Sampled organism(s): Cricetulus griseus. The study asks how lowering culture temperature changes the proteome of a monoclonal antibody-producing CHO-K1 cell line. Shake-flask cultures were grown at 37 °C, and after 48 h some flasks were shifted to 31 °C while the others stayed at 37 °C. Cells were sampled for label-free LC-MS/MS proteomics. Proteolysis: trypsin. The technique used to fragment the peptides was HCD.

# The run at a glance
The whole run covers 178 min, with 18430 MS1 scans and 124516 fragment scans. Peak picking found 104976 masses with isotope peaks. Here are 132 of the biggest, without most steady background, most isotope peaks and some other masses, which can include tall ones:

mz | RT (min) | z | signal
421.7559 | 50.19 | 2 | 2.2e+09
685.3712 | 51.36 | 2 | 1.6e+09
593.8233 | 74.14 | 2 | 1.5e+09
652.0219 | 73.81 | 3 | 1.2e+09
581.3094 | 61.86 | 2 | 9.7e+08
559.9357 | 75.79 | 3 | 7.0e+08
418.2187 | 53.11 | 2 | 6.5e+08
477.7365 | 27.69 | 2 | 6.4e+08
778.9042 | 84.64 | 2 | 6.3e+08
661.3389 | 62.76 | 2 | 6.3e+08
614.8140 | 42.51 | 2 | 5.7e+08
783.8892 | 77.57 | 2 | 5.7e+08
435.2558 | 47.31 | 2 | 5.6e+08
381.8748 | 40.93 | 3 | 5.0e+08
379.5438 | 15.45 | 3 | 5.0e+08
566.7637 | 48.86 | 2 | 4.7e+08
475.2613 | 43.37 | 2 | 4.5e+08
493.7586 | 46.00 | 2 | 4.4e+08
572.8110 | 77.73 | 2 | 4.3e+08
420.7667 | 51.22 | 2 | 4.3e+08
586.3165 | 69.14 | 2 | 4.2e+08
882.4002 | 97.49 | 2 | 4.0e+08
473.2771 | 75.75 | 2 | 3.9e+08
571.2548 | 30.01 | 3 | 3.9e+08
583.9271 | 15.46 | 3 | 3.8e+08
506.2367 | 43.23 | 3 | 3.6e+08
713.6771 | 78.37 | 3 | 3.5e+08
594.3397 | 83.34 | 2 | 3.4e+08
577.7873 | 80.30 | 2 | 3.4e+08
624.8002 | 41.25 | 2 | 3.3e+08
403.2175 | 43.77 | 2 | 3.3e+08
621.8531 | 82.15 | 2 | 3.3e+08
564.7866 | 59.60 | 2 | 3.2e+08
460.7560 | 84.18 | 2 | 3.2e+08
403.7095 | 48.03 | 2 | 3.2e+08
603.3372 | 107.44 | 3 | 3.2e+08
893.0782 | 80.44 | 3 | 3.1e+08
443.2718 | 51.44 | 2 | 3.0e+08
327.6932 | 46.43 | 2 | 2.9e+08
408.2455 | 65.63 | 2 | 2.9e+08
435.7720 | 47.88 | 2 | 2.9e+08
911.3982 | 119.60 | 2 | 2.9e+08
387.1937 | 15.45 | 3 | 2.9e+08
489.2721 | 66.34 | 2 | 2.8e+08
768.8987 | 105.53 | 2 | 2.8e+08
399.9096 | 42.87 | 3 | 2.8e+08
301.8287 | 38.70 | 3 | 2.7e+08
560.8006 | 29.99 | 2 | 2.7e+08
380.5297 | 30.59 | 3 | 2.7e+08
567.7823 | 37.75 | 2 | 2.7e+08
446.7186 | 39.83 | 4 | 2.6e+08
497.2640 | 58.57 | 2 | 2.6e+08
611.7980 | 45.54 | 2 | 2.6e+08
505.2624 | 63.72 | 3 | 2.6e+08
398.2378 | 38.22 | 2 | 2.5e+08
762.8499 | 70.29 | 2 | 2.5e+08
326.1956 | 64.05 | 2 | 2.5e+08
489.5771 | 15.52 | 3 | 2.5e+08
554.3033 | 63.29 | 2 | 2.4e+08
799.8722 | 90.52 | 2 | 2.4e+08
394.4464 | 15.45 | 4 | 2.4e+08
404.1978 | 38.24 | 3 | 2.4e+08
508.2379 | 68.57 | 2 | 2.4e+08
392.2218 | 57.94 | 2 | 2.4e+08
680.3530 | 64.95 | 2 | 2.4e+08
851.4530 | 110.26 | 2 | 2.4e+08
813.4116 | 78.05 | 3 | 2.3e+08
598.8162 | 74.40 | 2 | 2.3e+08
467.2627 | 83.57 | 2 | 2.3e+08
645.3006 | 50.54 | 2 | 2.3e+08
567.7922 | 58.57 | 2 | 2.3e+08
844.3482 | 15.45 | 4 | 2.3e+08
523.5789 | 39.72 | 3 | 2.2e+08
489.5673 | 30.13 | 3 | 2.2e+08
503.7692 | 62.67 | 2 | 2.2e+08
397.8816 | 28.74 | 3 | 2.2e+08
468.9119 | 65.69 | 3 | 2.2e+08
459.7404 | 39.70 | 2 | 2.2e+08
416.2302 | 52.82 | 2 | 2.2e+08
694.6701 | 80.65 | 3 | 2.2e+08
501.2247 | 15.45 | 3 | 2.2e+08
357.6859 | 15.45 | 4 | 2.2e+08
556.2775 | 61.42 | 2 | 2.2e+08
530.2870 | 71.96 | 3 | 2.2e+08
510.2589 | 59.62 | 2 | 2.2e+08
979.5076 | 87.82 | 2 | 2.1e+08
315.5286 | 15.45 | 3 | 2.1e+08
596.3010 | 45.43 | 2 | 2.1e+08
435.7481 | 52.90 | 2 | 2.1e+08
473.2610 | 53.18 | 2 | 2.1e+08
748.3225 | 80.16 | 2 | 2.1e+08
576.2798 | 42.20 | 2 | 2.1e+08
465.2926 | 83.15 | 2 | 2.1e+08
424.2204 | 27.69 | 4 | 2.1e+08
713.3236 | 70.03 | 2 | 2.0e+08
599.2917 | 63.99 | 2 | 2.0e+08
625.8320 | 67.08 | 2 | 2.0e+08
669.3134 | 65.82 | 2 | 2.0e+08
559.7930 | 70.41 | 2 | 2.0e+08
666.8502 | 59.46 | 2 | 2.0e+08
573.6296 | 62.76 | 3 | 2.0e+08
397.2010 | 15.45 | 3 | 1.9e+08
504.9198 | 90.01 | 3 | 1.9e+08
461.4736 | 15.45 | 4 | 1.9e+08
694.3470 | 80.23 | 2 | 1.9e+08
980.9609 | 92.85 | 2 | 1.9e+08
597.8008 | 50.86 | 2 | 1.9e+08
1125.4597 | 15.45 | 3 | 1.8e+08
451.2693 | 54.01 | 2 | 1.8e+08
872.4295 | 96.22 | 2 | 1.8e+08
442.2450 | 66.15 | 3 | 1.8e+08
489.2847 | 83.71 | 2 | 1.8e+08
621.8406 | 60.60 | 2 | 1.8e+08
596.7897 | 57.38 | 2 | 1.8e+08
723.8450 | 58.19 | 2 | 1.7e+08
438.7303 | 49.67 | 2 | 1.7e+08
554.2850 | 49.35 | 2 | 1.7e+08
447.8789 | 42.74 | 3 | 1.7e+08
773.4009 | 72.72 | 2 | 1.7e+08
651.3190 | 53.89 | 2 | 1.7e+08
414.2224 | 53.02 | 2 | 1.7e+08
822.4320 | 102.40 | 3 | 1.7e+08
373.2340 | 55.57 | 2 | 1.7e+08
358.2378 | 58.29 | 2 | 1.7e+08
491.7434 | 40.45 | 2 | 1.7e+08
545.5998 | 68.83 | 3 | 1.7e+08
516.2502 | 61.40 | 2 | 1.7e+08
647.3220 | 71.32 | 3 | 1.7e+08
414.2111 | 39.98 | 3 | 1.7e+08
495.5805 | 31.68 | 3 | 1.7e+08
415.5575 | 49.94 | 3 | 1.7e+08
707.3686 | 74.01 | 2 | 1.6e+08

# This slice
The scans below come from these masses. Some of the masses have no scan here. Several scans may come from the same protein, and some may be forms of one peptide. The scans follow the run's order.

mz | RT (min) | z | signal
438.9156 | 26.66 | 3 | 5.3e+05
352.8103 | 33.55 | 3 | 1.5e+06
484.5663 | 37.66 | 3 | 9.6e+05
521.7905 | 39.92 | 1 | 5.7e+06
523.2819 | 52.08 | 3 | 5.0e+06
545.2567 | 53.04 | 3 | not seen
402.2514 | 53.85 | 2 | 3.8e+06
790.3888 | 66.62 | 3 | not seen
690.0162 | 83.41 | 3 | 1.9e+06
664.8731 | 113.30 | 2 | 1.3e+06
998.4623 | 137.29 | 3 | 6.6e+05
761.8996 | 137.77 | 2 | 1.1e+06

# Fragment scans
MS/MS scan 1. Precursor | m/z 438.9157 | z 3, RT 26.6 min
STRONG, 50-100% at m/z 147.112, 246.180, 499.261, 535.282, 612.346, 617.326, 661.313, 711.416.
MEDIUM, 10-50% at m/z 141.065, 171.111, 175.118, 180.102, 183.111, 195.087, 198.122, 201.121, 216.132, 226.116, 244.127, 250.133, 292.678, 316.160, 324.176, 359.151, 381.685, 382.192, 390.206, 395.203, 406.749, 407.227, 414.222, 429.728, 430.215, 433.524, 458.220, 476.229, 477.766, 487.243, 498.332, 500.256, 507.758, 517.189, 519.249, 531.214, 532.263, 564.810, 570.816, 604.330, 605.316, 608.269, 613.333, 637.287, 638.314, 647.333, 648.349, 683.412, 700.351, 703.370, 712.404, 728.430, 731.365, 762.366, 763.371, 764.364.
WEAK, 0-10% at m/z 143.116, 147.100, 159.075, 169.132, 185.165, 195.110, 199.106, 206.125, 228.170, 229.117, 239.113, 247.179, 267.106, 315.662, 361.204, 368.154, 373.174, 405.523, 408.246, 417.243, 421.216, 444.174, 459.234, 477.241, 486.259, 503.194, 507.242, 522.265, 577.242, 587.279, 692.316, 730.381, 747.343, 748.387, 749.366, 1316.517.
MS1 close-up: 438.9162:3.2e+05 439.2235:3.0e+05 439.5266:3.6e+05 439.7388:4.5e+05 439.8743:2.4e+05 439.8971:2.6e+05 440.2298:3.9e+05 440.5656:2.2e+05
Hits: {"VRQDLVKDDVK": "secure"}
Assigned peaks: y1 (147.112), y2 (246.180), y3 (361.204), y4 (476.229), y5 (604.330), b4 (499.261), b4²⁺ (250.133), b5 (612.346), b6 (711.416), b8²⁺ (477.766), b9²⁺ (535.282), y2-H2O (228.170), y4-H2O (458.220)

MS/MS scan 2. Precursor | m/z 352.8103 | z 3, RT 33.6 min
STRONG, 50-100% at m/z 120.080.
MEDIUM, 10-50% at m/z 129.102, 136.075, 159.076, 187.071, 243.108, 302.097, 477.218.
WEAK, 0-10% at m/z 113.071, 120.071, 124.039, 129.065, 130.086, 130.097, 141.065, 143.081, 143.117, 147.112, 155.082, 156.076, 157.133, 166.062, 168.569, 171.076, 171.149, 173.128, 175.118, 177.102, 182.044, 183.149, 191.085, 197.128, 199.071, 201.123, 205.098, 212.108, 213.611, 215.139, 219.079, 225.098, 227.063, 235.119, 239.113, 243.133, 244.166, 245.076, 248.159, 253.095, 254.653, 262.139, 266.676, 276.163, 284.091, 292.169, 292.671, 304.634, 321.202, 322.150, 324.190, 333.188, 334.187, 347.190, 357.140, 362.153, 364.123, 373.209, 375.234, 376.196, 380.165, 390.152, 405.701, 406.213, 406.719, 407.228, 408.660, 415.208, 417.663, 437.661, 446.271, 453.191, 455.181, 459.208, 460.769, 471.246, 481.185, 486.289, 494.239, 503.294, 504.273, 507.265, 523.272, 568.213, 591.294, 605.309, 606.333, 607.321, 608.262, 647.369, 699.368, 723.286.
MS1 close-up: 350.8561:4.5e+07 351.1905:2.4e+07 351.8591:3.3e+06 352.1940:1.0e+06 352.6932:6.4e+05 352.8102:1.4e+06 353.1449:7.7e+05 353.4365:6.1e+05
Hits: {"FGEDMPHSH": "secure"}
Assigned peaks: y1 (156.076), y2 (243.108), y3 (380.165), y4 (477.218), y4²⁺ (239.113), y5 (608.262), y5²⁺ (304.634), y6 (723.286), y6²⁺ (362.153), y8²⁺ (455.181), b2 (205.098), y2-H2O (225.098), y4-H2O (459.208), y7-H2O²⁺ (417.663), a2 (177.102), int. GE-CO (159.076), int. GE (187.071), int. PH (235.119), int. ED (245.076), int. GED (302.097), int. PHS (322.150), int. MPHS (453.191), int. DMPH (481.185), F immonium (120.080)

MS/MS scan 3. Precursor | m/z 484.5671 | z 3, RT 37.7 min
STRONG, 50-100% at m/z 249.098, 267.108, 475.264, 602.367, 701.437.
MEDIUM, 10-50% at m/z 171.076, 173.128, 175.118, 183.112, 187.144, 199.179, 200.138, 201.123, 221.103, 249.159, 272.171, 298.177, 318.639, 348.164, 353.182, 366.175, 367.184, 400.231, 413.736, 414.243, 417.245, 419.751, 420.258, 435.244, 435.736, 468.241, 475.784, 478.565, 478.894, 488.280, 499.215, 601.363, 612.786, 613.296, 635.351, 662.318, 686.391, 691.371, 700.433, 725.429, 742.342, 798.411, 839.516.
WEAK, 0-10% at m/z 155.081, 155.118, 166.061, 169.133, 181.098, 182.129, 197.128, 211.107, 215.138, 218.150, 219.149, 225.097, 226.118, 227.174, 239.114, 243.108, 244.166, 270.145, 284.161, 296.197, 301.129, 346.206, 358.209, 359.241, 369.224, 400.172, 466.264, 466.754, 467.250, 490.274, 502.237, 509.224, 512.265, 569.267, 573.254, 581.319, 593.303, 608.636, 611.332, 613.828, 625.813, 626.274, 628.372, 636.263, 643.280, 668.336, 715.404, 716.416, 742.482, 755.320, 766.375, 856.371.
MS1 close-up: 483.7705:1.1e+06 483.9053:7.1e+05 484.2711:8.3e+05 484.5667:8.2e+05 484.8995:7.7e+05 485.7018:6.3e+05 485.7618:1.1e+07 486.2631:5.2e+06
Hits: {"QVSSDHYFAAGAAK": "secure"}
Assigned peaks: y2 (218.150), y4 (346.206), y5 (417.245), y6 (488.280), y7 (635.351), y8 (798.411), y9²⁺ (468.241), y11²⁺ (569.267), y12²⁺ (612.786), y13²⁺ (662.318), y2-NH3 (201.123), b2-NH3 (211.107), b5-H2O (499.215), b6-H2O (636.263), b6-H2O²⁺ (318.639), b7-H2O²⁺ (400.172), b9-H2O²⁺ (509.224), b11-H2O²⁺ (573.254), a2 (200.138), precursor-H2O³⁺ (478.565), precursor-NH3³⁺ (478.894)
Another precursor seems to contribute: EHVIEALR/2 at m/z 483.77, with y1 (175.118), b2 (267.108), y3 (359.241), b3 (366.175), y5 (601.363), y6 (700.433)

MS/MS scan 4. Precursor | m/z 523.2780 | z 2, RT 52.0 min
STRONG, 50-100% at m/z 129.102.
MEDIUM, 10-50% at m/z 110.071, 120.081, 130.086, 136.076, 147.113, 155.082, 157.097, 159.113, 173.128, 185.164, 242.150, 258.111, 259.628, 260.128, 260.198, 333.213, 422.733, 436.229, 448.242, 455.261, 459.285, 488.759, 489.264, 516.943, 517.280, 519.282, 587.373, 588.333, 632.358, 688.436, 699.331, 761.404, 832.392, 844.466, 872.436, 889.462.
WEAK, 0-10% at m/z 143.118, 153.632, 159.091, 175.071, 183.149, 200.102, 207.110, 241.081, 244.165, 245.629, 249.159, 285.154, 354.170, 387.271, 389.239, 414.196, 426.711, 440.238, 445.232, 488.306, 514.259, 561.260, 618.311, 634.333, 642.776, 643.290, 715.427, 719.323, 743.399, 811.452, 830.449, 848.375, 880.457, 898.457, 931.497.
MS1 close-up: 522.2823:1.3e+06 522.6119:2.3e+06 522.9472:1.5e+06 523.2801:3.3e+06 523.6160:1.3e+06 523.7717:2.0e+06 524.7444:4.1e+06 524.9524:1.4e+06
Hits: {"GVQEIADSVK": "secure"}
Assigned peaks: y1 (147.113), y3 (333.213), y4 (448.242), y5 (519.282), y6 (632.358), y7 (761.404), y8 (889.462), y8²⁺ (445.232), b2 (157.097), b3 (285.154), b4 (414.196), y1-NH3 (130.086), y7-H2O (743.399), y8-NH3 (872.436), y8-H2O²⁺ (436.229), a2 (129.102)

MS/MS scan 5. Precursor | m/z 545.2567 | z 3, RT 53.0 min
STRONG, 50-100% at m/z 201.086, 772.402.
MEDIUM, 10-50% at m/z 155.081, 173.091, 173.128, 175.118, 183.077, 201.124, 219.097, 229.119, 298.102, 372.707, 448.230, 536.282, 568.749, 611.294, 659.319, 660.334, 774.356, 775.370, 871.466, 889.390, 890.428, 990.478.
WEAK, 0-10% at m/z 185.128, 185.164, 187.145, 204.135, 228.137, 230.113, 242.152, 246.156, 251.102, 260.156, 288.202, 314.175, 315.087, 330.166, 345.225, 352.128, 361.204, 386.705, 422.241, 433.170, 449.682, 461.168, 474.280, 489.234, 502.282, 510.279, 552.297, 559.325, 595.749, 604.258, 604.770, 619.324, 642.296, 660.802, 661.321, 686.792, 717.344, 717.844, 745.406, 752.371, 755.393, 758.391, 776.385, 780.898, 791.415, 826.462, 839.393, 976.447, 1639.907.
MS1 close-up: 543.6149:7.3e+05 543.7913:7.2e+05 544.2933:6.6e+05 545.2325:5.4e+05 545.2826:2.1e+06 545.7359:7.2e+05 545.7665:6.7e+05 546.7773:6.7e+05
Hits: {"AELLAC[Carbamidomethyl]HSAEYVDR": "secure"}
Assigned peaks: y1 (175.118), y6 (752.371), y7 (839.393), y8 (976.447), y9²⁺ (568.749), y10²⁺ (604.258), y11²⁺ (660.802), y12²⁺ (717.344), b2 (201.086), b3 (314.175), y10-NH3²⁺ (595.749), b2-H2O (183.077), a2 (173.091), y12²⁺ isotope (717.844)

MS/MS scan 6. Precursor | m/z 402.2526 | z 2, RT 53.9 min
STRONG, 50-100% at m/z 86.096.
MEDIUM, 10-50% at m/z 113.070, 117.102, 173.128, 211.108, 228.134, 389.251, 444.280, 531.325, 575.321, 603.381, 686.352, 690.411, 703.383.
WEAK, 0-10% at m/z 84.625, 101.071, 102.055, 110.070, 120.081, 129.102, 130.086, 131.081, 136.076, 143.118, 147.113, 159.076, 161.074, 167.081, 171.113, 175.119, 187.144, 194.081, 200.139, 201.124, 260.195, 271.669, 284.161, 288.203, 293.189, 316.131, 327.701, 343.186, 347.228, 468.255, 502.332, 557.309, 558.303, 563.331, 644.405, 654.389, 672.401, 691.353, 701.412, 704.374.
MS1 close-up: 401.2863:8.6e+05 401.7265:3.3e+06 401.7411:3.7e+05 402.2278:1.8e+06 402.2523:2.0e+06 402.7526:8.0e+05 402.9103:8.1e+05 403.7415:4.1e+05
Hits: {"LSTLTLR": "secure"}
Assigned peaks: y1 (175.119), y2 (288.203), y3 (389.251), y4 (502.332), y5 (603.381), y6 (690.411), b2 (201.124), y5-H2O²⁺ (293.189), y6-H2O (672.401), b3-H2O (284.161), a2 (173.128), L/I immonium (86.096)
Another precursor seems to contribute: VQMPSLK/2 at m/z 401.73, with y1 (147.113), b2 (228.134), y2 (260.195), y3 (347.228), y4 (444.280), y5 (575.321), y6 (703.383)

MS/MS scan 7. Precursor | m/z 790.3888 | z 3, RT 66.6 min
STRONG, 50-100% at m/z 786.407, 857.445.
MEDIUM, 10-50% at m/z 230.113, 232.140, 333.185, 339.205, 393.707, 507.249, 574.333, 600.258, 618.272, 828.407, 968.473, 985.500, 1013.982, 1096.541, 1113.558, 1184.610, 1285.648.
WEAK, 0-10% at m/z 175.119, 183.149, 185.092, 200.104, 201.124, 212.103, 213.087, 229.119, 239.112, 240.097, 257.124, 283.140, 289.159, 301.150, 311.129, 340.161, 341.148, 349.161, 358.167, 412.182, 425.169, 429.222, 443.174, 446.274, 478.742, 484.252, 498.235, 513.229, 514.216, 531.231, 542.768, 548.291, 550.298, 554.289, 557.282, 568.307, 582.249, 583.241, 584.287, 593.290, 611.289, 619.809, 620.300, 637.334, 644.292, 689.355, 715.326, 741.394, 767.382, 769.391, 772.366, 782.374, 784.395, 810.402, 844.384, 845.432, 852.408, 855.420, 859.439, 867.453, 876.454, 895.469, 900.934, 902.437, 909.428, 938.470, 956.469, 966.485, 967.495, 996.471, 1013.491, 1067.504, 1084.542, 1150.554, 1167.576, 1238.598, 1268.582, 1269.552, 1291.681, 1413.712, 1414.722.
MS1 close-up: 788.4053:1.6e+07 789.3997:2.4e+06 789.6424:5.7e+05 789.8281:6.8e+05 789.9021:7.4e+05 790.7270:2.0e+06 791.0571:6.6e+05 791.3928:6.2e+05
Hits: {"QTTEASPIQGATAQQAPDQLTGR": "secure"}
Assigned peaks: y1 (175.119), y2 (232.140), y3 (333.185), y4 (446.274), y5 (574.333), y6 (689.355), y7 (786.407), y7²⁺ (393.707), y8 (857.445), y8²⁺ (429.222), y9 (985.500), y10 (1113.558), y10²⁺ (557.282), y11 (1184.610), y12 (1285.648), y14 (1413.712), y17²⁺ (876.454), b2 (230.113), b5 (531.231), b6 (618.272), b7 (715.326), b8 (828.407), b9 (956.469), b10 (1013.491), b11 (1084.542), y7-NH3 (769.391), y9-H2O (967.495), y9-NH3 (968.473), y9-H2O²⁺ (484.252), y10-NH3 (1096.541), y10-H2O²⁺ (548.291), y11-NH3²⁺ (584.287), y17-H2O²⁺ (867.453), b2-H2O (212.103), b2-NH3 (213.087), b4-NH3 (443.174), b5-H2O (513.229), b5-NH3 (514.216), b6-H2O (600.258), b8-H2O (810.402), b9-H2O (938.470), b10-NH3 (996.471), b11-NH3 (1067.504), b12-H2O (1167.576), b13-H2O (1238.598), precursor-H2O³⁺ (784.395), int. SP (185.092), int. AQ (200.104), int. QQ (257.124), int. TAQ-H2O (283.140), int. TAQ (301.150), int. PIQ (339.205), int. QAPD (412.182), int. PIQGAT (568.307), y14 isotope (1414.722)

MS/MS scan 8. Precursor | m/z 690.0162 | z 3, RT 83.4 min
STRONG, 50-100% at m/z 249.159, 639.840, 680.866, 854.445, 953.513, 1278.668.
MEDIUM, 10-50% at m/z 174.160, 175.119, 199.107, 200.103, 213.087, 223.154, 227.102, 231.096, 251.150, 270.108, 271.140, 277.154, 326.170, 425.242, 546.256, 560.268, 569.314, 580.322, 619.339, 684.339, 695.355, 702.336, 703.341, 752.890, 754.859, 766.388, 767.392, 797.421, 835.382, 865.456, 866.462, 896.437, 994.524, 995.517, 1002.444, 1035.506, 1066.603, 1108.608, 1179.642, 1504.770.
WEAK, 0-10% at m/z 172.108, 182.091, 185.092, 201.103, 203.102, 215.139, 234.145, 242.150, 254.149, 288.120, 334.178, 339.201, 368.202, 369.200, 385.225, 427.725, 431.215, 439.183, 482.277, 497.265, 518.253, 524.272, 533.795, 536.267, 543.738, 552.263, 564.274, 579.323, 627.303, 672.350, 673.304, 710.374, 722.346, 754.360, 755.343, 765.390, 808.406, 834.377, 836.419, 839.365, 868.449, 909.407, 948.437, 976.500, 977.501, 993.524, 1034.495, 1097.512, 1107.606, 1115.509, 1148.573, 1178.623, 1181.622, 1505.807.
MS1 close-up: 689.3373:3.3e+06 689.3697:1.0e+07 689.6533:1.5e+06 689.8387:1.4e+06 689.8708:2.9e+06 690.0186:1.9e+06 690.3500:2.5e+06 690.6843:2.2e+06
Hits: {"YLGTEPEPDIVGLDSGHIR": "secure"}
Assigned peaks: y1 (175.119), y4 (482.277), y5 (569.314), y6 (684.339), y7 (797.421), y8 (854.445), y8²⁺ (427.725), y9 (953.513), y10 (1066.603), y10²⁺ (533.795), y11 (1181.622), y12 (1278.668), y12²⁺ (639.840), y14 (1504.770), y14²⁺ (752.890), y17²⁺ (896.437), b2 (277.154), b3 (334.178), b5 (564.274), b9 (1002.444), b10 (1115.509), y13-H2O²⁺ (695.355), y15-H2O²⁺ (808.406), b5-H2O (546.256), b10-H2O (1097.512), a2 (249.159), a5 (536.267), int. PD-CO (185.092), int. EP-CO (199.107), int. TE-CO (203.102), int. PD (213.087), int. HI-CO (223.154), int. EP (227.102), int. TE (231.096), int. HI (251.150), int. GTE-H2O (270.108), int. GTE (288.120), int. PDI (326.170), int. PEPD (439.183), int. PEPDI (552.263)

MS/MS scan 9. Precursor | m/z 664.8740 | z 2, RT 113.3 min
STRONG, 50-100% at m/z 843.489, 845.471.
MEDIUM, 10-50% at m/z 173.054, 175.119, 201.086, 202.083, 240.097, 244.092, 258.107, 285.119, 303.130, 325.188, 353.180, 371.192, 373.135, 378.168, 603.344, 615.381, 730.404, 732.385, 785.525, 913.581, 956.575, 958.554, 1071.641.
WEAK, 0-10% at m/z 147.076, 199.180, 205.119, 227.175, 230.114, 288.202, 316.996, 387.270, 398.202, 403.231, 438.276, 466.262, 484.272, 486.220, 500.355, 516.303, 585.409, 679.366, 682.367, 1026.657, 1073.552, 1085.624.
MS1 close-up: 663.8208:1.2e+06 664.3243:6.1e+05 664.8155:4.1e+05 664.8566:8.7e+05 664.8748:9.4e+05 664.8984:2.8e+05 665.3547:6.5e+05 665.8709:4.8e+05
Hits: {"EQLILESLLDR": "secure"}
Assigned peaks: y1 (175.119), y3 (403.231), y5 (603.344), y6 (732.385), y7 (845.471), y8 (958.554), y9 (1071.641), b2 (258.107), b3 (371.192), b4 (484.272), b2-H2O (240.097), b3-H2O (353.180), b4-H2O (466.262), a2 (230.114), int. LI-CO (199.180), int. LI (227.175)
Another precursor seems to contribute: DGAELLDDIVIR/2 at m/z 664.85, with b2 (173.054), b3 (244.092), y2 (288.202), b4 (373.135), y3 (387.270), b5 (486.220), y4 (500.355), y5 (615.381), y6 (730.404), y7 (843.489), y8 (956.575), y9 (1085.624)

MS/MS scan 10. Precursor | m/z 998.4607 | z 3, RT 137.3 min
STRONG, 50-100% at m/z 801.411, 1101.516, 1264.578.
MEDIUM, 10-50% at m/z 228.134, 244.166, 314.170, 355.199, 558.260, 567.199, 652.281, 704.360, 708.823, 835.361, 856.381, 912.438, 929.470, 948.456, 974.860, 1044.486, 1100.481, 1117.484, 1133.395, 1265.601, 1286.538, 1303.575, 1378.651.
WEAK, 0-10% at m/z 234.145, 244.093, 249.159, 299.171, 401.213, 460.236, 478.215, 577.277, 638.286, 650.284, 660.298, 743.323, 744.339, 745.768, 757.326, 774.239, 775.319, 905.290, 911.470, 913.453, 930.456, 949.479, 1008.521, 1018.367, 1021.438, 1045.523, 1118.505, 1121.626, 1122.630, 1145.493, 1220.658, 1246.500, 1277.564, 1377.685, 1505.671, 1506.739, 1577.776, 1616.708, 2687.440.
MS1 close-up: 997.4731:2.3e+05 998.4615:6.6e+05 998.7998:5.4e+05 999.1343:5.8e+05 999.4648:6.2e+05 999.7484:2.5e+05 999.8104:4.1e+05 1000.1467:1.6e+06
Hits: {"INATMEDVNEWLAELYGDQPPFSEPK": "secure"}
Assigned peaks: y2 (244.166), y4 (460.236), y6 (704.360), y7 (801.411), y7²⁺ (401.213), y8 (929.470), y9 (1044.486), y10 (1101.516), y11 (1264.578), y12 (1377.685), y13 (1506.739), y14 (1577.776), b2 (228.134), b3 (299.171), b6 (660.298), b7 (775.319), b10 (1117.484), b11 (1303.575), b14 (1616.708), y3-H2O (355.199), y8-H2O (911.470), y8-NH3 (912.438), y16-NH3²⁺ (930.456), b7-H2O (757.326), b8-H2O (856.381), b11-NH3 (1286.538), int. NE (244.093), int. LAE (314.170)

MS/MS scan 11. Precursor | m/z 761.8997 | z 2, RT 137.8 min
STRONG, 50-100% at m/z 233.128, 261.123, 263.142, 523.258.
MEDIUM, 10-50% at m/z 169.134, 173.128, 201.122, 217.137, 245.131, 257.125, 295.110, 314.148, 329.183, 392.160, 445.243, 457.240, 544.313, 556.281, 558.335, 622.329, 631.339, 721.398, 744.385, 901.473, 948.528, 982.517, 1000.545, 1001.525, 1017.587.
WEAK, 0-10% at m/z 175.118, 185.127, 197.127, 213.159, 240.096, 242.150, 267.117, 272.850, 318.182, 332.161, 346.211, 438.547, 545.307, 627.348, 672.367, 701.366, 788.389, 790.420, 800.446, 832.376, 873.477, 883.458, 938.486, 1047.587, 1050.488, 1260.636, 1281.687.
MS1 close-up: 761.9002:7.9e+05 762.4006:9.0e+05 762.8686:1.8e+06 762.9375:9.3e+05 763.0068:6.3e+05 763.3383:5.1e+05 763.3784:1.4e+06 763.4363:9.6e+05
Hits: {"SLQQPSFLVPYML": "secure"}
Assigned peaks: y2 (263.142), y4 (523.258), y5 (622.329), b2 (201.122), b3 (329.183), b4 (457.240), b7 (788.389), b8 (901.473), b9 (1000.545), y2-H2O (245.131), b8-H2O (883.458), a2 (173.128), a8 (873.477), int. PSF-H2O (314.148), int. PSF (332.161), int. PYM (392.160), int. PSFL (445.243), int. PSFLV (544.313)

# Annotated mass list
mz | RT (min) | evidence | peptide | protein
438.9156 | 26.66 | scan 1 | VRQDLVKDDVK | Pdhx
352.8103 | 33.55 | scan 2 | FGEDMPHSH | Hdac6
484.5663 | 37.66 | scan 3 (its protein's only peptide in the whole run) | QVSSDHYFAAGAAK | Prorp (rests on one peptide)
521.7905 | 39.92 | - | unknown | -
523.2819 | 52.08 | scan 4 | GVQEIADSVK | Pdhx
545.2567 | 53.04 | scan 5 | AELLAC[Carbamidomethyl]HSAEYVDR | Hdac6
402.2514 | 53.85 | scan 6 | LSTLTLR | Hdac6
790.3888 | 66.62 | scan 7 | QTTEASPIQGATAQQAPDQLTGR | Hdac6
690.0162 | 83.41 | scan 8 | YLGTEPEPDIVGLDSGHIR | TST
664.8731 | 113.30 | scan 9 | EQLILESLLDR | Hdac6
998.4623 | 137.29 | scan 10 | INATMEDVNEWLAELYGDQPPFSEPK | Ube4b
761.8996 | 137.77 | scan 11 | SLQQPSFLVPYML | Ube4b

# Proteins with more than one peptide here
- Scans 1 and 4: 2 peptides of Dihydrolipoamide acetyltransferase component of pyruvate dehydrogenase complex (Pdhx, A0A9J7GBZ7). These scans cover residues 318-328 and 388-397 of its 504 residues.
- Scans 2, 5, 6, 7 and 9: 5 peptides of Protein deacetylase HDAC6 (Hdac6, A0A8C2LUI2). These scans cover residues 129-139, 546-559, 967-996 and 1140-1148 of its 1148 residues.
- Scans 10 and 11: 2 peptides of Ubiquitin conjugation factor E4 (Ube4b, A0A9J7GMX7). These scans cover residues 586-598 and 832-857 of its 1407 residues.